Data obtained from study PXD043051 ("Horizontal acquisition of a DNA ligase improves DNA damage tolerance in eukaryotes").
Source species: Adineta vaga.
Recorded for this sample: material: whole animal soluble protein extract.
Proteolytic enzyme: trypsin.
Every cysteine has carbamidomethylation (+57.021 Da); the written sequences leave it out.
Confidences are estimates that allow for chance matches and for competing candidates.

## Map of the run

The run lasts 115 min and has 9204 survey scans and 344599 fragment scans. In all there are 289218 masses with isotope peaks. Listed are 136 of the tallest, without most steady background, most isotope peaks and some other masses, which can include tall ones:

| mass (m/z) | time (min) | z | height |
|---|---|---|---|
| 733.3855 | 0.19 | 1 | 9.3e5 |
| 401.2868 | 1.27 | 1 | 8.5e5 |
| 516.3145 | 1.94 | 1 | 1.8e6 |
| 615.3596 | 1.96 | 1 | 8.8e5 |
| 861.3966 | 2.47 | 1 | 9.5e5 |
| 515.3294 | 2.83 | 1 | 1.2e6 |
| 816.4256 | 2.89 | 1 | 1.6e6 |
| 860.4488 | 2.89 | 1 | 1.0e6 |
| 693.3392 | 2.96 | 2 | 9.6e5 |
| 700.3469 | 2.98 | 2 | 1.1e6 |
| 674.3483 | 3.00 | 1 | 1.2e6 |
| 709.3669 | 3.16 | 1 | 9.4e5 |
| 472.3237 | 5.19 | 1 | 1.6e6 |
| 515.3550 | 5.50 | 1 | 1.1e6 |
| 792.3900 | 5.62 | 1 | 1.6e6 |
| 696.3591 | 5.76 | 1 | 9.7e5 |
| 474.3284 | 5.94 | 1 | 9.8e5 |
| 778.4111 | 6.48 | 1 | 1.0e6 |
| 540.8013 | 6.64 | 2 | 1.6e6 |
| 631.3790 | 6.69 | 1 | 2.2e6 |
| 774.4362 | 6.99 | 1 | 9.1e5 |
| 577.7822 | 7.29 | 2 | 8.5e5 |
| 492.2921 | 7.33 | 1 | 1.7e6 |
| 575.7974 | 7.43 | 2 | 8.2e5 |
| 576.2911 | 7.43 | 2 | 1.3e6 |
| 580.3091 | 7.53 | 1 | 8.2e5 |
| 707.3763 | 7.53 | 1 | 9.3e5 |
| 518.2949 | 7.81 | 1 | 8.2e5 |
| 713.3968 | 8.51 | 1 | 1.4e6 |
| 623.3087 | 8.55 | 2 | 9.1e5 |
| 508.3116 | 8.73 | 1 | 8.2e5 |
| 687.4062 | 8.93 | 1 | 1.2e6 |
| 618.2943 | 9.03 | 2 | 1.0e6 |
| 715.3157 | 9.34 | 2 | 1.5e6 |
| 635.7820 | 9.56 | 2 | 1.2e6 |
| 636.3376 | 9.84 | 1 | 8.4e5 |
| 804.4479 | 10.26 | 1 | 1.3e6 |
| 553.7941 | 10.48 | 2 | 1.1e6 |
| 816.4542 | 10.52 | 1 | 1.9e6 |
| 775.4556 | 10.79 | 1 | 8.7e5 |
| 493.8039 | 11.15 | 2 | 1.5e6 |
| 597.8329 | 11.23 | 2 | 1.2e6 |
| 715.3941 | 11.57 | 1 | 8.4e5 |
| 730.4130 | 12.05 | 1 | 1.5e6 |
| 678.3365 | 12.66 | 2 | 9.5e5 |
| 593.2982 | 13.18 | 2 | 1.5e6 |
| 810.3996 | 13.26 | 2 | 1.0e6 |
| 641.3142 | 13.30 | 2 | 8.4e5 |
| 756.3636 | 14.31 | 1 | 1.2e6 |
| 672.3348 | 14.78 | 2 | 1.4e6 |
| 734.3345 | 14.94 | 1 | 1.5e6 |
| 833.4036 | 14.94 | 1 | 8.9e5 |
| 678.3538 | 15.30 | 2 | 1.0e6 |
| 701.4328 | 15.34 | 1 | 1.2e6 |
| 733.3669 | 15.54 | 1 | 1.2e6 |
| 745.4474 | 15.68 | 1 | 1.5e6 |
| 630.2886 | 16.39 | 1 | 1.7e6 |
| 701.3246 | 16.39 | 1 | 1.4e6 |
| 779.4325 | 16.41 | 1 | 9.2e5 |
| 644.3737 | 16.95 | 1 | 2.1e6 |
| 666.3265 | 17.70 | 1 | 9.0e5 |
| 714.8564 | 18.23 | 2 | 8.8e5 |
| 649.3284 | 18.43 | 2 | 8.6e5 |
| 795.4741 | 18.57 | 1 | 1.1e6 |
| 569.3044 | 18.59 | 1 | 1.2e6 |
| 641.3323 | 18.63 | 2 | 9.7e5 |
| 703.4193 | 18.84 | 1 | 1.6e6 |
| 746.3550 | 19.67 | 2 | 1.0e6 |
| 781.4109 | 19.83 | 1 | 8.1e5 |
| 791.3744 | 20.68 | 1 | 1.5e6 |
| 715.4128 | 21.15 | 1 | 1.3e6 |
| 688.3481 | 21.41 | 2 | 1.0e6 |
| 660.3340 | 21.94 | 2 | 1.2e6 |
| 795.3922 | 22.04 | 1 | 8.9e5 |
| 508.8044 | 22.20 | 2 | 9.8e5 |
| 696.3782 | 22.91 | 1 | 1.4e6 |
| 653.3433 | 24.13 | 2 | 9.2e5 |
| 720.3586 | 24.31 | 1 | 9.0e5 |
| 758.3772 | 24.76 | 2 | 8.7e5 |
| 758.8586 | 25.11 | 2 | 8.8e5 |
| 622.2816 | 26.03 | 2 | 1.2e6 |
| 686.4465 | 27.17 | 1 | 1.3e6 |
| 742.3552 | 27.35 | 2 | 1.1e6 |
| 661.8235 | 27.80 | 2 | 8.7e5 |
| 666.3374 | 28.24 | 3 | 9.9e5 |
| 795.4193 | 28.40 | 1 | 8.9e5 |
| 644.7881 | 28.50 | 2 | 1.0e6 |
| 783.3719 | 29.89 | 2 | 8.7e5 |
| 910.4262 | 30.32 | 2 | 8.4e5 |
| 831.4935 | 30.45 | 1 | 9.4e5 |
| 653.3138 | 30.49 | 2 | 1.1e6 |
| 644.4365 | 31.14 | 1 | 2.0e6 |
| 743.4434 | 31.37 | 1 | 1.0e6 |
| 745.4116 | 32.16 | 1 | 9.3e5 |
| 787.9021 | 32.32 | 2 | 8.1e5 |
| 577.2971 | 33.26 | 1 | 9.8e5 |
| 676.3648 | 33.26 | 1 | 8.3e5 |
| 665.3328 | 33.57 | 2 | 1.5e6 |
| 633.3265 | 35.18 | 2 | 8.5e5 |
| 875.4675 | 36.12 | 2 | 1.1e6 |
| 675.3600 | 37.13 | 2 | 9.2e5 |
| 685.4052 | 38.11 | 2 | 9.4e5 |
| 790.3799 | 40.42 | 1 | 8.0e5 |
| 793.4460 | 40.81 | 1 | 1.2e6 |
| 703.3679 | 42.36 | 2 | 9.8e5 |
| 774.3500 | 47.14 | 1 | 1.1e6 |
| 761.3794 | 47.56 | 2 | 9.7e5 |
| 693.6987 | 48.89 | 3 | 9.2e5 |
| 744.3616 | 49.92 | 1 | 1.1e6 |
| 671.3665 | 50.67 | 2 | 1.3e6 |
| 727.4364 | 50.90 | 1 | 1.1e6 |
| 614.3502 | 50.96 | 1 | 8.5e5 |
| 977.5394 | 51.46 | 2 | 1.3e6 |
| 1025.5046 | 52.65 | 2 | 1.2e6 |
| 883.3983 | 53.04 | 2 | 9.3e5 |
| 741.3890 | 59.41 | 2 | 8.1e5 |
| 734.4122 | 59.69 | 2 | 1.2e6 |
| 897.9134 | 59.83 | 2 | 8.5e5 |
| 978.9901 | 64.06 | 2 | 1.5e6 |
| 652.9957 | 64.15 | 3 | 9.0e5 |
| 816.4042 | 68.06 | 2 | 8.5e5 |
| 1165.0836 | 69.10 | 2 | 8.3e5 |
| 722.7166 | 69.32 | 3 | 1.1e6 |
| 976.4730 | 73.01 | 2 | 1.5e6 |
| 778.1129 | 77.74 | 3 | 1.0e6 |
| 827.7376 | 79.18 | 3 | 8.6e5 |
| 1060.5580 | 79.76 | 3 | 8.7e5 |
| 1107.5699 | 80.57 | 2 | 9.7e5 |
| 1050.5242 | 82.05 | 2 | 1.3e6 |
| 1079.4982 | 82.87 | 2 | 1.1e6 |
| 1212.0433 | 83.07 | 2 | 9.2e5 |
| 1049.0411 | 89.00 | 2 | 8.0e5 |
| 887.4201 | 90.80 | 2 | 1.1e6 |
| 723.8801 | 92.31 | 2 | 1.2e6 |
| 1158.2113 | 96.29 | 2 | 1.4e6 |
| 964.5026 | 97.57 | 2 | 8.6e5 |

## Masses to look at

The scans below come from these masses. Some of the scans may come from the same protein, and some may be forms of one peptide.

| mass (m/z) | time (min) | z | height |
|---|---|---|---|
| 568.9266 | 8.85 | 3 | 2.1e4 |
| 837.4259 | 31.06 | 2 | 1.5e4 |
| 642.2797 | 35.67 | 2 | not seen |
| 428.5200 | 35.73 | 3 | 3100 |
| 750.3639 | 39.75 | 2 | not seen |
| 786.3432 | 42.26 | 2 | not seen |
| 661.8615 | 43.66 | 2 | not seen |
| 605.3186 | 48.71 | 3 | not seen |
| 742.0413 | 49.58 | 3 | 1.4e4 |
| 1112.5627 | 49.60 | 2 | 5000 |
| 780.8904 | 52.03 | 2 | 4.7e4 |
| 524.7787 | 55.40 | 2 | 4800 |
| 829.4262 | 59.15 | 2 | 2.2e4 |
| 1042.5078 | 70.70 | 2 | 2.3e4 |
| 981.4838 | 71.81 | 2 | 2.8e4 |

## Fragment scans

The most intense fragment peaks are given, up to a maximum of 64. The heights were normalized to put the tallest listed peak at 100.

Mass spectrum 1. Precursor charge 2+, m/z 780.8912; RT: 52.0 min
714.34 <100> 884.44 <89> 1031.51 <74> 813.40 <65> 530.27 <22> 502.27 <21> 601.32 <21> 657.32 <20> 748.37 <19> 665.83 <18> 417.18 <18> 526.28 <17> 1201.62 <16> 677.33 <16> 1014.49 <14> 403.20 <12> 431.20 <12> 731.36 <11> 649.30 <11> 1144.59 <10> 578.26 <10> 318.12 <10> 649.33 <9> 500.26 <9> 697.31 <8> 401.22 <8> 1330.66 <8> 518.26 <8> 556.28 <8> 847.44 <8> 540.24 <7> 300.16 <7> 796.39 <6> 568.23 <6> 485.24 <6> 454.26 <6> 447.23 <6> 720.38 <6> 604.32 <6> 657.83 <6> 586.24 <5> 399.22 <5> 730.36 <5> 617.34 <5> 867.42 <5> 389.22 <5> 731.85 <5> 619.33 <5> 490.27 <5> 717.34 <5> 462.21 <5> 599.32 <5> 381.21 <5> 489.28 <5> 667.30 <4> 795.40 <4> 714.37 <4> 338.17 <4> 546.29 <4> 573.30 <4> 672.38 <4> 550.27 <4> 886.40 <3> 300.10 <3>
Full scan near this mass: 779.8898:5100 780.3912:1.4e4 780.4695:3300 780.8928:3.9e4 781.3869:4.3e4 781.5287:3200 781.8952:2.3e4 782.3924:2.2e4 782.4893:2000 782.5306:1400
Annotation: 526.28: y4; 657.32: y5; 714.34: y6; 813.40: y7; 884.44: y8; 1031.51: y9; 1144.59: y10; 1201.62: y11; 601.32: y11²⁺; 1330.66: y12; 665.83: y12²⁺; 731.36: y13²⁺; 417.18: b4; 530.27: b5; 677.33: b6; 748.37: b7; 847.44: b8; 697.31: y6-NH3; 796.39: y7-NH3; 867.42: y8-NH3; 1014.49: y9-NH3; 730.36: b7-H2O; 502.27: a5; 649.33: a6; 720.38: a7; 300.16: internal-EGL; 389.22: internal-GLFA; 431.20: internal-MEGL; 447.23: internal-EGLF
ID: VMEGLFAVGMNQHK, probability 99%

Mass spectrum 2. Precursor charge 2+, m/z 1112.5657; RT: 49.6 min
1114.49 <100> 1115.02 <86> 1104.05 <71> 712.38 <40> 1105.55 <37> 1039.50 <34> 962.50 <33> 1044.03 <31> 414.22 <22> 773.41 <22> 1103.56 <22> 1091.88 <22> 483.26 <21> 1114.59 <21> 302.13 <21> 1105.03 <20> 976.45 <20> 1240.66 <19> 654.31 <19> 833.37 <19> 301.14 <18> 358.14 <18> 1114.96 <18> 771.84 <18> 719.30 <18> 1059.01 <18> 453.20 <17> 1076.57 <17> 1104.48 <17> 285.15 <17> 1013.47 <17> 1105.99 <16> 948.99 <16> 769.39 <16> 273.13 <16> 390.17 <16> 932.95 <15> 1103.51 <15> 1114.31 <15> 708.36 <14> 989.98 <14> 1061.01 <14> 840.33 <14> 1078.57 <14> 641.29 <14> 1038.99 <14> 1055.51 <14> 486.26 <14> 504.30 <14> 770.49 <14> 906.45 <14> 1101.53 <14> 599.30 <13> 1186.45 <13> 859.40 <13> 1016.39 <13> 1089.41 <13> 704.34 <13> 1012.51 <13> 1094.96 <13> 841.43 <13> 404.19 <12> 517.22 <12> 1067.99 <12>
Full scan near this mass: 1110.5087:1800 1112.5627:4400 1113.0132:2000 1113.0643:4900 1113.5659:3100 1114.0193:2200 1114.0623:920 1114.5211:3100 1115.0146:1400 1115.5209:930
Annotation: 773.41: y7; 962.50: y18²⁺; 1044.03: y19²⁺; 414.22: b3; 599.30: b5; 712.38: b6; 769.39: b7; 906.45: b8; 1076.57: b10; 932.95: b17²⁺; 989.98: b18²⁺; 1039.50: b19²⁺; 273.13: a2; 1103.56: parent-H2O²⁺; 1104.05: parent-NH3²⁺
ID: HYIANLGHGIYPDANIDNVK, probability 99%

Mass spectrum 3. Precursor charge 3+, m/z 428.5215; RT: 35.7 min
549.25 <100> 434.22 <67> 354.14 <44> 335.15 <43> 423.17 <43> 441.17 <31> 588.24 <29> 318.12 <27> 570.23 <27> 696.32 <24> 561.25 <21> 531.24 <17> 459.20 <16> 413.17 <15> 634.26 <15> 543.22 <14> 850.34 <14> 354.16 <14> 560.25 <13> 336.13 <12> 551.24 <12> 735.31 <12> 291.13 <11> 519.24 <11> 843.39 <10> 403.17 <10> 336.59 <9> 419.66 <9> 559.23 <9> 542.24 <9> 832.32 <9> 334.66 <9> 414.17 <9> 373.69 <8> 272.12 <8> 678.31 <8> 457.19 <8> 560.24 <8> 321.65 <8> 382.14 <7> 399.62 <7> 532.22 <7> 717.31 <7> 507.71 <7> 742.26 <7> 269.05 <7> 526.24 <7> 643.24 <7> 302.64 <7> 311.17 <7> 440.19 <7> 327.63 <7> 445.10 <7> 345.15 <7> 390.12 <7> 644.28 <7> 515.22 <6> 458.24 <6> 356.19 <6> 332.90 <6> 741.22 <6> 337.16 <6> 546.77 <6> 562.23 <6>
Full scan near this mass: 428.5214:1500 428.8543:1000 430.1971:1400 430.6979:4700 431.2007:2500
Annotation: 335.15: y2; 434.22: y3; 549.25: y4; 696.32: y5; 843.39: y6; 354.14: b3; 441.17: b4; 588.24: b5; 735.31: b6; 850.34: b7; 318.12: y2-NH3; 531.24: y4-H2O; 532.22: y4-NH3; 678.31: y5-H2O; 457.19: y7-NH3²⁺; 336.13: b3-H2O; 423.17: b4-H2O; 570.23: b5-H2O; 717.31: b6-H2O; 832.32: b7-H2O
ID: SEHSFFDVCR, probability 99%

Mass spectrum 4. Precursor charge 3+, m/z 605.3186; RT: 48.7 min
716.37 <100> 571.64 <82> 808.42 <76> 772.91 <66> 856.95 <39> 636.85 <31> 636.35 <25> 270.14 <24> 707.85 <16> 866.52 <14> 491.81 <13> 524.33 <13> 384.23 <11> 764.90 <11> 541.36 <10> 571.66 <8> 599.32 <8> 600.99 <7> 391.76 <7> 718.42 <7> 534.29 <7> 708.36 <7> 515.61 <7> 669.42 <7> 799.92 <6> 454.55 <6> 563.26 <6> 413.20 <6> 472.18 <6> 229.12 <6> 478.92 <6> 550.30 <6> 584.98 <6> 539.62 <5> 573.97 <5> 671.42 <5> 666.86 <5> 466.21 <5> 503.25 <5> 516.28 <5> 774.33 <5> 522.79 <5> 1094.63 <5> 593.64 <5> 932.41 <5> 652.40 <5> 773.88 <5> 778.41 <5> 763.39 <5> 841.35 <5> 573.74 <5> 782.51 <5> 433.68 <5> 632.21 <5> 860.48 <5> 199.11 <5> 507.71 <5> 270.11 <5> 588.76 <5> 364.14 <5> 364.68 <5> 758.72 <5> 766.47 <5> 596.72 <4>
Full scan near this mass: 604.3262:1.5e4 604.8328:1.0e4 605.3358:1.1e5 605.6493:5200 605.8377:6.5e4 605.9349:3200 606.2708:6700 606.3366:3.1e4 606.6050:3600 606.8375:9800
Annotation: 541.36: y4; 669.42: y5; 782.51: y6; 391.76: y6²⁺; 491.81: y8²⁺; 636.35: y10²⁺; 716.37: y11²⁺; 772.91: y12²⁺; 515.61: y12³⁺; 808.42: y13²⁺; 856.95: y14²⁺; 571.64: y14³⁺; 199.11: b2; 270.14: b3; 524.33: y4-NH3; 652.40: y5-NH3; 866.52: y7-NH3; 1094.63: y9-NH3; 707.85: y11-NH3²⁺; 799.92: y13-NH3²⁺; 599.32: parent-H2O³⁺; 636.85: y10²⁺+i
ID: TPALCCEVTLQPLRR, probability 99%

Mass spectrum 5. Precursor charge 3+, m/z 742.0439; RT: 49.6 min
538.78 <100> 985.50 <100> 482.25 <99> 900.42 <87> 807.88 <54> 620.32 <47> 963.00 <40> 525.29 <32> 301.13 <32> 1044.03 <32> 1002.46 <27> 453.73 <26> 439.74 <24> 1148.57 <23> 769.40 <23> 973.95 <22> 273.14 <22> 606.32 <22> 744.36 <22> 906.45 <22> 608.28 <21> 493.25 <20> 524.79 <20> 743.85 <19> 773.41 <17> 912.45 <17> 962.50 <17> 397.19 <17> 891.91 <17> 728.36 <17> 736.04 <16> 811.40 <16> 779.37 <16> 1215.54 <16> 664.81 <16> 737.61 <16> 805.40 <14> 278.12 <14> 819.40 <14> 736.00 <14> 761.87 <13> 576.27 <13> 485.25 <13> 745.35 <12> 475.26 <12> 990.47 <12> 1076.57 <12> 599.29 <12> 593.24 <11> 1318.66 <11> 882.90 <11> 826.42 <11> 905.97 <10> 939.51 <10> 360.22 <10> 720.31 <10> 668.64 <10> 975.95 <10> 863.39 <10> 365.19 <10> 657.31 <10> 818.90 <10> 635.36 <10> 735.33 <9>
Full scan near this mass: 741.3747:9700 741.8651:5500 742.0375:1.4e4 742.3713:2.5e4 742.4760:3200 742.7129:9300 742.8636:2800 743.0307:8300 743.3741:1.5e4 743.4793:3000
The same neutral mass as scan 2, in a different charge state and at about the same time. The peaks in common include scan 2's b5, b7, b8, b10, y7, y18²⁺ and y19²⁺.
Annotation: 360.22: y3; 475.26: y4; 773.41: y7; 985.50: y9; 493.25: y9²⁺; 1148.57: y10; 1318.66: y12; 728.36: y13²⁺; 905.97: y17²⁺; 962.50: y18²⁺; 1044.03: y19²⁺; 301.13: b2; 485.25: b4; 599.29: b5; 769.40: b7; 906.45: b8; 453.73: b8²⁺; 482.25: b9²⁺; 1076.57: b10; 538.78: b10²⁺; 620.32: b11²⁺; 761.87: b14²⁺; 818.90: b15²⁺; 273.14: a2; 736.04: parent-H2O³⁺; 365.19: internal-LGHG; 819.40: b15²⁺+i
ID: HYIANLGHGIYPDANIDNVK, probability 99%

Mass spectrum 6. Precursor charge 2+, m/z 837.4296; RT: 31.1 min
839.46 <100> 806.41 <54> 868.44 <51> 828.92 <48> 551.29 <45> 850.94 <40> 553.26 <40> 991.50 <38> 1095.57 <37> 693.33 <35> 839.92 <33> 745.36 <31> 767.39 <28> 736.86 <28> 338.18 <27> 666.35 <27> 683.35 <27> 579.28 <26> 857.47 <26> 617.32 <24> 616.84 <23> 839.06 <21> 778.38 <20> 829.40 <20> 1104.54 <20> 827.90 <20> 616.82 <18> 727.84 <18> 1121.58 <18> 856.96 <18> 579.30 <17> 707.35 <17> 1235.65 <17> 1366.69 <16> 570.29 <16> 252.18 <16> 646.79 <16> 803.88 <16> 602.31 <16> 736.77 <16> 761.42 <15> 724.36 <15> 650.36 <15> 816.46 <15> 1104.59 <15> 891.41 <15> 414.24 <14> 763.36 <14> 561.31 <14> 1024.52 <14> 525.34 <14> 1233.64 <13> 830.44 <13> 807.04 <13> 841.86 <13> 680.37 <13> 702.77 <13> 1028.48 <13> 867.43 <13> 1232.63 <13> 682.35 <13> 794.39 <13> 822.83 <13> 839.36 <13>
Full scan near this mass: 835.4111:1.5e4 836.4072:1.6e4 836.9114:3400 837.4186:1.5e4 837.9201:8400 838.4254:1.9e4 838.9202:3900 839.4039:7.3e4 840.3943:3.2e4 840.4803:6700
Annotation: none made
ID: no peptide assigned

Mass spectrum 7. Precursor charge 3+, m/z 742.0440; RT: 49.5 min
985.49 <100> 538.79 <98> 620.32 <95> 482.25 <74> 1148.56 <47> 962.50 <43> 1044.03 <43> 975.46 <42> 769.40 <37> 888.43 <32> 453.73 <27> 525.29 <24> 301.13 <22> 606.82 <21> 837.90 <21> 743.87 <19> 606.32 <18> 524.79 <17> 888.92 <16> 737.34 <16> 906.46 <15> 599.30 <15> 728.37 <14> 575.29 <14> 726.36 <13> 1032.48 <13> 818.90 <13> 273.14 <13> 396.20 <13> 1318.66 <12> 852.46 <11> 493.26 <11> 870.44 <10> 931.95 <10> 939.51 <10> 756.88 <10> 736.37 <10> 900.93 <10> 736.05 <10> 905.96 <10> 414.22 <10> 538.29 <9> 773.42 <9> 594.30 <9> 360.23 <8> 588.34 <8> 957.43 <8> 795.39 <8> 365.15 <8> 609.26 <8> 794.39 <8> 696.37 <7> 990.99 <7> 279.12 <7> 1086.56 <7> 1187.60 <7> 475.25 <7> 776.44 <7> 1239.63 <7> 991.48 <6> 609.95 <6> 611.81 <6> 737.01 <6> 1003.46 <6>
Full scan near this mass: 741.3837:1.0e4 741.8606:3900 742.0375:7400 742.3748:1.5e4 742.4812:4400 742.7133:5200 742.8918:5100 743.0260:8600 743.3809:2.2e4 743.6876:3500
Same precursor as scan 5 and at about the same time. The peaks in common include that scan's y9, y9²⁺, y10, y12, y13²⁺, y17²⁺, y18²⁺ and y19²⁺.
Annotation: 360.23: y3; 475.25: y4; 588.34: y5; 773.42: y7; 888.43: y8; 985.49: y9; 493.26: y9²⁺; 1148.56: y10; 1318.66: y12; 728.37: y13²⁺; 756.88: y14²⁺; 870.44: y16²⁺; 905.96: y17²⁺; 962.50: y18²⁺; 1044.03: y19²⁺; 301.13: b2; 414.22: b3; 599.30: b5; 769.40: b7; 906.46: b8; 453.73: b8²⁺; 482.25: b9²⁺; 538.79: b10²⁺; 1239.63: b11; 620.32: b11²⁺; 726.36: b13²⁺; 818.90: b15²⁺; 396.20: b3-H2O; 611.81: b11-NH3²⁺; 273.14: a2; 736.05: parent-H2O³⁺; 736.37: parent-NH3³⁺
ID: HYIANLGHGIYPDANIDNVK, probability 99%

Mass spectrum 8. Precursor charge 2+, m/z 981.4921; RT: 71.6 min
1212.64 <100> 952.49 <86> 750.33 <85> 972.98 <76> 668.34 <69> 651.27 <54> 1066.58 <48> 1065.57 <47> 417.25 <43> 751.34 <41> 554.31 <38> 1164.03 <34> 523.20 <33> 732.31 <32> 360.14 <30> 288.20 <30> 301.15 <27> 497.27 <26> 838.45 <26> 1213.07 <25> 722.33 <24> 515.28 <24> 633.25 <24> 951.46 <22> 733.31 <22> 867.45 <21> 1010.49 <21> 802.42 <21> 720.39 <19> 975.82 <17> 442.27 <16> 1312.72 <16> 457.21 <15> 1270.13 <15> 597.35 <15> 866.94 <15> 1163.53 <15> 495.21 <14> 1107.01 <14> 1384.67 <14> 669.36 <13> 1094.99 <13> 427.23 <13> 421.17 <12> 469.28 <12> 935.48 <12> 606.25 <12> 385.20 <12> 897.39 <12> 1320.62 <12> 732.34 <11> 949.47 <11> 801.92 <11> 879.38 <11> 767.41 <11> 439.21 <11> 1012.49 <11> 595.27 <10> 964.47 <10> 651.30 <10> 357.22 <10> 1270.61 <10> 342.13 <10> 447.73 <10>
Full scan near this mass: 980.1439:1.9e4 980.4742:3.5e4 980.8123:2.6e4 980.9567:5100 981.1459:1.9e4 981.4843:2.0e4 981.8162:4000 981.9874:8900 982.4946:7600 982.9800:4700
Annotation: 288.20: y2; 417.25: y3; 554.31: y4; 668.34: y5; 767.41: y6; 838.45: y7; 952.49: y8; 1065.57: y9; 1212.64: y10; 720.39: y12²⁺; 801.92: y13²⁺; 360.14: b3; 523.20: b4; 651.27: b5; 750.33: b6; 897.39: b7; 1010.49: b8; 935.48: y8-NH3; 342.13: b3-H2O; 633.25: b5-H2O; 732.31: b6-H2O; 733.31: b6-NH3; 879.38: b7-H2O; 495.21: a4; 722.33: a6; 972.98: parent-NH3²⁺; 421.17: internal-EYQ; 802.42: y13²⁺+i; 1066.58: y9+i
ID: TEEYQVFLNAVNHEIR, probability 99%

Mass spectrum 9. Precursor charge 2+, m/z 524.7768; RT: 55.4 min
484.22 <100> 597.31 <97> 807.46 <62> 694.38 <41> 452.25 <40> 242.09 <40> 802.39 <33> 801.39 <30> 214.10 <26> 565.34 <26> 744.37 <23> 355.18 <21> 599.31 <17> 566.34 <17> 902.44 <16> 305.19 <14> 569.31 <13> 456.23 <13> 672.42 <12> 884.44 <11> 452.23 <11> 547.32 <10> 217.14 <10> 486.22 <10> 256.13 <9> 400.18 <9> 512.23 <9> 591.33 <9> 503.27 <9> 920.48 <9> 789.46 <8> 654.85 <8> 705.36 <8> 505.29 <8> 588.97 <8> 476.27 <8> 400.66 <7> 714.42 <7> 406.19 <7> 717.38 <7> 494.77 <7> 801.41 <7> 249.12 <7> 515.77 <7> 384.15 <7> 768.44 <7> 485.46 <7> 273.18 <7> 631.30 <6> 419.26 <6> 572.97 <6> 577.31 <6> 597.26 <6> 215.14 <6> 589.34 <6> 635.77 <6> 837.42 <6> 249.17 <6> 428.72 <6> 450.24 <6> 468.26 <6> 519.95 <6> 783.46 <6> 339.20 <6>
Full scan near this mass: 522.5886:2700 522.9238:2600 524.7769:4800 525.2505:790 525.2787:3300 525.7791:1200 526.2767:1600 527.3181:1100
Annotation: none made
ID: no reliable match

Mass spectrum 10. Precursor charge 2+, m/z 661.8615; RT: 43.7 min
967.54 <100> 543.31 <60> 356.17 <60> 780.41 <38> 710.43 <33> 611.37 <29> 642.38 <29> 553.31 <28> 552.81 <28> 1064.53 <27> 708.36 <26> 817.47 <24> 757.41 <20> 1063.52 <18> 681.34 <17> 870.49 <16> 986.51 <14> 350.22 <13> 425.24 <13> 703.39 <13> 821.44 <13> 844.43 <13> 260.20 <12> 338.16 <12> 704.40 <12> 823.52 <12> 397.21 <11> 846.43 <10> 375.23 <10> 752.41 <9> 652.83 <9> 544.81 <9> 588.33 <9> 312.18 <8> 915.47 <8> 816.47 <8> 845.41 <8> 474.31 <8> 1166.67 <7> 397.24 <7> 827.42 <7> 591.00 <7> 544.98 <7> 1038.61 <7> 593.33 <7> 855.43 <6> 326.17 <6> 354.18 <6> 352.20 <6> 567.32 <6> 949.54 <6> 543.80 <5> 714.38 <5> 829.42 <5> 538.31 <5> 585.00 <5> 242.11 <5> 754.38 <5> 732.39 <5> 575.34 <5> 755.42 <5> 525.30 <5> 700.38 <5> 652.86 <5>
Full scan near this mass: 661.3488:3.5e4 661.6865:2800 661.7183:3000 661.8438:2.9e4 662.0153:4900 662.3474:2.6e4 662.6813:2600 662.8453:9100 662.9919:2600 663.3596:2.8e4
Annotation: 260.20: y2; 543.31: y5; 642.38: y6; 757.41: y7; 870.49: y8; 967.54: y9; 552.81: y10²⁺; 588.33: y11²⁺; 356.17: b3; 681.34: b6; 780.41: b7; 1063.52: b10; 525.30: y5-H2O; 949.54: y9-H2O; 543.80: y10-H2O²⁺; 338.16: b3-H2O; 752.41: a7; 652.86: parent-H2O²⁺; 326.17: internal-PLN[+0.9840]; 397.21: internal-PADI; 425.24: internal-PLN[+0.9840]V; 553.31: y10²⁺+i
ID: FAHPLN[+0.9840]VPADIK, probability 99%

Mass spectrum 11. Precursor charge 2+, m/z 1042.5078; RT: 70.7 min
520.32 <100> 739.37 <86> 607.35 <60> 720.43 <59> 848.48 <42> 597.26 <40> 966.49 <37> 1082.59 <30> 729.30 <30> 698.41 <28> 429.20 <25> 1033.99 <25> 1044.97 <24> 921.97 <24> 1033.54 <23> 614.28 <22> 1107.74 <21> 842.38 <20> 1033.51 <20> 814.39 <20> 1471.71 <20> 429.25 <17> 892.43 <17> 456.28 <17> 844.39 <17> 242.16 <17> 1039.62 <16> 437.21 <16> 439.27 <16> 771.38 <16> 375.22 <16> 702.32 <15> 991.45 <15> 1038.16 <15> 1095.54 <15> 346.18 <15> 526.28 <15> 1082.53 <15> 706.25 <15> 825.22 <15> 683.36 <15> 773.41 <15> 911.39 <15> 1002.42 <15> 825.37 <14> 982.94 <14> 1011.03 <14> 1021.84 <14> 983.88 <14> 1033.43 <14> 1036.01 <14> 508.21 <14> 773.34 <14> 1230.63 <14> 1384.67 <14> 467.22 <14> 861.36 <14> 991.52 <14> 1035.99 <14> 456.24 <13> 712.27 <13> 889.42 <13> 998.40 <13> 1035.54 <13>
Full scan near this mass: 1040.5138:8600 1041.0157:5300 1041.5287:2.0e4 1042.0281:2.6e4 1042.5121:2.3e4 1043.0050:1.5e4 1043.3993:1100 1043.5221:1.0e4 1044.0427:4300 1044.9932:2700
Annotation: 520.32: y4; 607.35: y5; 720.43: y6; 848.48: y7; 1082.59: y9; 771.38: y13²⁺; 429.20: b4; 614.28: b6; 729.30: b7; 842.38: b8; 1002.42: b9; 597.26: b6-NH3; 712.27: b7-NH3; 825.37: b8-NH3; 814.39: a8; 1033.51: parent-H2O²⁺; 1033.99: parent-NH3²⁺
ID: LEGENADLCYAQLSPYLK, probability 99%

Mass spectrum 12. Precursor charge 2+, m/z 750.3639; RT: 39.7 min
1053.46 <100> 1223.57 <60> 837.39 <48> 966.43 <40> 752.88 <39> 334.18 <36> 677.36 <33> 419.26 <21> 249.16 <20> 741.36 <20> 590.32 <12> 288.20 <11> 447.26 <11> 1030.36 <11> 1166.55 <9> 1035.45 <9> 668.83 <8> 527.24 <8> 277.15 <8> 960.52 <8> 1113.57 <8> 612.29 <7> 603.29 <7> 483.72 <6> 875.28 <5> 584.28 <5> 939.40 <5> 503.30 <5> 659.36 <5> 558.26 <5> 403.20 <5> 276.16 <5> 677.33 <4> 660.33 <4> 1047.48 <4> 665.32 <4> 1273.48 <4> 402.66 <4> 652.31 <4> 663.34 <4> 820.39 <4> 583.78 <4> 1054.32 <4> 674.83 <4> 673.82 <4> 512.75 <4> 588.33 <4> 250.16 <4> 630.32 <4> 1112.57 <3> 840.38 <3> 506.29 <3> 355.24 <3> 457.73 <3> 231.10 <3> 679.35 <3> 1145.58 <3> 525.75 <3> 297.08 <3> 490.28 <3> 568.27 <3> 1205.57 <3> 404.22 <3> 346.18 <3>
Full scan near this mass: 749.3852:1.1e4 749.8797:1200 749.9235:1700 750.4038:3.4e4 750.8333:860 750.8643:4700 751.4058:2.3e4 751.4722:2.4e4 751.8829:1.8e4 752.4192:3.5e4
Annotation: 288.20: y2; 503.30: y4; 590.32: y5; 677.36: y6; 837.39: y7; 966.43: y8; 483.72: y8²⁺; 1053.46: y9; 527.24: y9²⁺; 1166.55: y10; 583.78: y10²⁺; 1223.57: y11; 612.29: y11²⁺; 668.83: y12²⁺; 277.15: b2; 334.18: b3; 447.26: b4; 663.34: b6; 659.36: y6-H2O; 660.33: y6-NH3; 1035.45: y9-H2O; 1205.57: y11-H2O; 603.29: y11-H2O²⁺; 249.16: a2; 419.26: a4; 741.36: parent-H2O²⁺; 584.28: y10²⁺+i
ID: YIGLSECSSNTLR, probability 99%

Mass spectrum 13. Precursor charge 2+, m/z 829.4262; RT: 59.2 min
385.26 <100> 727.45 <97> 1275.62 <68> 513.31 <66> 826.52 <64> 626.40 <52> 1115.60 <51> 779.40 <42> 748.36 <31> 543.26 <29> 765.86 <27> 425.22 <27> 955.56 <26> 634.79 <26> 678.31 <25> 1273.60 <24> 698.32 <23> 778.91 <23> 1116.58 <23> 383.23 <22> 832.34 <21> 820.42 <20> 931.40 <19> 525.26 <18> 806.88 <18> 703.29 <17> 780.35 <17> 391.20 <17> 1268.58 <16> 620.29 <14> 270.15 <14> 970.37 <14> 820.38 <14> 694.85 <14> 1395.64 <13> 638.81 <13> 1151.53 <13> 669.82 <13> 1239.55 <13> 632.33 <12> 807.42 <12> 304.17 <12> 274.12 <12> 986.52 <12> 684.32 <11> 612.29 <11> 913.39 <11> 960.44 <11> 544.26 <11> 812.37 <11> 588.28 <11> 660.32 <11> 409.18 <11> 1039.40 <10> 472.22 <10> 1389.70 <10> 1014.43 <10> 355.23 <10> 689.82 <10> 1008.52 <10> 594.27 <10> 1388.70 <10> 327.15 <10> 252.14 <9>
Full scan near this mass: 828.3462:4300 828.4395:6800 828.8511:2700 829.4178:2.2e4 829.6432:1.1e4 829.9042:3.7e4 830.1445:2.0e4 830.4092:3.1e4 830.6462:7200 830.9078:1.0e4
Relative to scan 4, this peptide measures about 156.10 Da lighter. Recurring here: scan 4's b3. Moved by the same mass, divided by the ion's charge: that scan's y4 to 385.26 (y3 here), y5 to 513.31 (y4 here), y6 to 626.40 (y5 here), y12²⁺ to 694.85 (y11²⁺ here), y14²⁺ to 778.91 (y13²⁺ here).
Annotation: 385.26: y3; 513.31: y4; 626.40: y5; 727.45: y6; 826.52: y7; 955.56: y8; 1115.60: y9; 1275.62: y10; 1388.70: y11; 694.85: y11²⁺; 778.91: y13²⁺; 270.15: b3; 383.23: b4; 543.26: b5; 703.29: b6; 832.34: b7; 931.40: b8; 1273.60: b11; 252.14: b3-H2O; 525.26: b5-H2O; 913.39: b8-H2O; 1014.43: b9-H2O; 820.42: parent-H2O²⁺; 274.12: internal-LC; 779.40: y13²⁺+i; 1389.70: y11+i
ID: TPALCCEVTLQPLR, probability 99%

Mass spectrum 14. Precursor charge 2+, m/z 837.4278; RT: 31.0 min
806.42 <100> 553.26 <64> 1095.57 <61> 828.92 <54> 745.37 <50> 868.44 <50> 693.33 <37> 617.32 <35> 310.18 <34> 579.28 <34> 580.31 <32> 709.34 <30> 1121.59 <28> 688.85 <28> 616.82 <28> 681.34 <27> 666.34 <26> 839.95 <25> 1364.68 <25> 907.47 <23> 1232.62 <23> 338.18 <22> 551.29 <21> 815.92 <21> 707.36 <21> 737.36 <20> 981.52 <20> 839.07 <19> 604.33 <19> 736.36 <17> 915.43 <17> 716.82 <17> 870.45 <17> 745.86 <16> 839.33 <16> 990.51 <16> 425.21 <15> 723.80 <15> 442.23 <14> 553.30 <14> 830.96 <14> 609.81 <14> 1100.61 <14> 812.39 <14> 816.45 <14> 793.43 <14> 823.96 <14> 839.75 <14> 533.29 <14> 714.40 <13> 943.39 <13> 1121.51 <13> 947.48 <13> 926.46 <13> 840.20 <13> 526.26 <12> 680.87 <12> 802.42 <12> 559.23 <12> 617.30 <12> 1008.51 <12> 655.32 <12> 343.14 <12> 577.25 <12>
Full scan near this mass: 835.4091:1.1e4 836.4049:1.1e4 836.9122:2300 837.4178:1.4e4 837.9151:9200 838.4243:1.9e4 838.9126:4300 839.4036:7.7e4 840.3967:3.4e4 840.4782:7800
Annotation: none made
ID: unknown

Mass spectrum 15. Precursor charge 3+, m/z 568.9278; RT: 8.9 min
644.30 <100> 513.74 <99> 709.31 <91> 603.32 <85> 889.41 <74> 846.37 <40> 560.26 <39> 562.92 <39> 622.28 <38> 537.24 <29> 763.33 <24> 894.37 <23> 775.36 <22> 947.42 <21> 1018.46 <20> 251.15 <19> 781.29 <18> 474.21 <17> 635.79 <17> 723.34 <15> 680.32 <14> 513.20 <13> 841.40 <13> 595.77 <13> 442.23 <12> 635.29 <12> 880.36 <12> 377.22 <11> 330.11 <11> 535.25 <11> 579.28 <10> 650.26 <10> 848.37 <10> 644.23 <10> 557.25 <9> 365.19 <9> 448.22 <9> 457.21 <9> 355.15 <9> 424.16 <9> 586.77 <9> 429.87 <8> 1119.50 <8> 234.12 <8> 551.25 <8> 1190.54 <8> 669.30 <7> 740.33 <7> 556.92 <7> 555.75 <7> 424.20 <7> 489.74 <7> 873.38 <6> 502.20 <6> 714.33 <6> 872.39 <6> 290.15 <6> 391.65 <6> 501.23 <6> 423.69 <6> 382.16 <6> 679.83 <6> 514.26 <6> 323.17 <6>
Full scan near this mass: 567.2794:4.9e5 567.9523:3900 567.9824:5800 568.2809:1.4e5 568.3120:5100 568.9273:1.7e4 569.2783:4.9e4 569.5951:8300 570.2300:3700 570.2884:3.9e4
Annotation: none made
ID: unidentified

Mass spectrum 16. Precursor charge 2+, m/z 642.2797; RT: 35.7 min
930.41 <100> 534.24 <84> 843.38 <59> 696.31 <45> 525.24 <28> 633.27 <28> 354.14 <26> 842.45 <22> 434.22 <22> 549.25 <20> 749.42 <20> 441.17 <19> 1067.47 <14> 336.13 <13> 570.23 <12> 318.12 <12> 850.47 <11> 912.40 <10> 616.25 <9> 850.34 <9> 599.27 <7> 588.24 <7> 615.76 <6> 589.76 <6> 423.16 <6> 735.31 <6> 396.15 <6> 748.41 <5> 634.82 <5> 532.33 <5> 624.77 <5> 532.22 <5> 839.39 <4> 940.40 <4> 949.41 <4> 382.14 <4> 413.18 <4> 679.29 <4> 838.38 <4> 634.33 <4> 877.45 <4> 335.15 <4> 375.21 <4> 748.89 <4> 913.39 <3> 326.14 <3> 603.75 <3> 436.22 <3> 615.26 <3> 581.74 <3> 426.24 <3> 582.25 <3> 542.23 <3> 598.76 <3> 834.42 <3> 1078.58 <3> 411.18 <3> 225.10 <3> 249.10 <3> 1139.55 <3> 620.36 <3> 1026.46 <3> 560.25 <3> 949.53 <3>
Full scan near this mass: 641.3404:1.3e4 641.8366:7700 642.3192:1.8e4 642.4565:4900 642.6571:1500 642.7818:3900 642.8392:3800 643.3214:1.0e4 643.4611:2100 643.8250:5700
The same neutral mass as scan 3, at another charge and at about the same time. Recurring here: scan 3's b5, b6, b7, y2, y3, y4, y5 and y6.
Annotation: 335.15: y2; 434.22: y3; 549.25: y4; 696.31: y5; 843.38: y6; 930.41: y7; 1067.47: y8; 534.24: y8²⁺; 598.76: y9²⁺; 354.14: b3; 441.17: b4; 588.24: b5; 735.31: b6; 850.34: b7; 949.41: b8; 318.12: y2-NH3; 532.22: y4-NH3; 679.29: y5-NH3; 912.40: y7-H2O; 913.39: y7-NH3; 525.24: y8-H2O²⁺; 589.76: y9-H2O²⁺; 336.13: b3-H2O; 423.16: b4-H2O; 570.23: b5-H2O; 326.14: a3; 413.18: a4; 560.25: a5; 633.27: parent-H2O²⁺; 225.10: internal-HS
ID: SEHSFFDVCR, probability 99%

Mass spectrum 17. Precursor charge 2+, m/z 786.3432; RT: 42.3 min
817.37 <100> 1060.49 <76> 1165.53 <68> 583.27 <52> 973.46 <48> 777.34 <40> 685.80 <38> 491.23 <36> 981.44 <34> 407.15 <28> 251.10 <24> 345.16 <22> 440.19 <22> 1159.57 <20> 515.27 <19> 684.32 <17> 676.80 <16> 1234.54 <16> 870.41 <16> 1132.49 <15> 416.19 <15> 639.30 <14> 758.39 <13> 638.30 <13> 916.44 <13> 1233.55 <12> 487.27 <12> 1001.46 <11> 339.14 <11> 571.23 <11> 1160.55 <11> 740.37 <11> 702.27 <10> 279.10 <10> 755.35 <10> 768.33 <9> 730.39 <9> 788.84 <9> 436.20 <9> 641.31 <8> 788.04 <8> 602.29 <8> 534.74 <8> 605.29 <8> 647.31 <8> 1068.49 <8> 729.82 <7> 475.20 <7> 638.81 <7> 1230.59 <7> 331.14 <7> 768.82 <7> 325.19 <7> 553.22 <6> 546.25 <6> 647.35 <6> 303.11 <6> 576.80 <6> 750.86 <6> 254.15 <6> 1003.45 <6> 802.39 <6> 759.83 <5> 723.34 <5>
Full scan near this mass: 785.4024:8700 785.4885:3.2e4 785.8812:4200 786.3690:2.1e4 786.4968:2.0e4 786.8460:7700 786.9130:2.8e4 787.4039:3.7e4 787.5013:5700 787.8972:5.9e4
Annotation: 723.34: y6; 870.41: y7; 1001.46: y8; 1132.49: y9; 1233.55: y10; 685.80: y11²⁺; 339.14: b3; 440.19: b4; 571.23: b5; 702.27: b6; 676.80: y11-H2O²⁺; 553.22: b5-H2O; 777.34: parent-H2O²⁺; 1234.54: y10+i
ID: NSHTMMFNFETGR, probability 99%

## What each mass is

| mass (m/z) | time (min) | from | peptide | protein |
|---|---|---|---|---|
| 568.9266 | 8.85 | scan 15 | not assigned | - |
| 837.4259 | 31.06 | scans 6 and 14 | not assigned | - |
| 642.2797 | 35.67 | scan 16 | SEHSFFDVCR | Uroporphyrinogen decarboxylase (A0A814PNF6) |
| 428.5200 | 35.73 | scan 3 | SEHSFFDVCR | Uroporphyrinogen decarboxylase (A0A814PNF6) |
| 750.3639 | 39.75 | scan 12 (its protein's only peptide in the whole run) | YIGLSECSSNTLR | NADP-dependent oxidoreductase domain-containing protein (A0A816FC52) (rests on one peptide) |
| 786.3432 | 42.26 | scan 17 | NSHTMMFNFETGR | Exosome complex component RRP45 (A0A813ZXZ8) |
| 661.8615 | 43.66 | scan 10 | FAHPLN[+0.9840]VPADIK | Uroporphyrinogen decarboxylase (A0A814PNF6) |
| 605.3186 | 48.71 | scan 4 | TPALCCEVTLQPLRR | Uroporphyrinogen decarboxylase (A0A814PNF6) |
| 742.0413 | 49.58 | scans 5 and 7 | HYIANLGHGIYPDANIDNVK | Uroporphyrinogen decarboxylase (A0A814PNF6) |
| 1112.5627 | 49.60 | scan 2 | HYIANLGHGIYPDANIDNVK | Uroporphyrinogen decarboxylase (A0A814PNF6) |
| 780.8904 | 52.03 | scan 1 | VMEGLFAVGMNQHK | Exosome complex component RRP45 (A0A813ZXZ8) |
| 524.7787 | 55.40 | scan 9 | not assigned | - |
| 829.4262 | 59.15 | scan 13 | TPALCCEVTLQPLR | Uroporphyrinogen decarboxylase (A0A814PNF6) |
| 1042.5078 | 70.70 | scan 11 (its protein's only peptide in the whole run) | LEGENADLCYAQLSPYLK | ABC1 atypical kinase-like domain-containing protein (A0A814AXK4) (rests on one peptide) |
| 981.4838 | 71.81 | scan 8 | TEEYQVFLNAVNHEIR | Uncharacterized protein (A0A814XSZ7) |

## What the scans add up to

- Scans 1 and 17: 2 peptides of Exosome complex component RRP45 (JYZ213_LOCUS10755, A0A813ZXZ8, Adineta steineri). These scans cover residues 563-575 and 697-710 of its 1005 residues.
- Scans 2, 3, 4, 5, 7, 10, 13 and 16: 5 peptides of Uroporphyrinogen decarboxylase (EDS130_LOCUS20370, A0A814PNF6, Adineta ricciae). These scans cover residues 69-93, 126-137 and 353-372 of its 399 residues.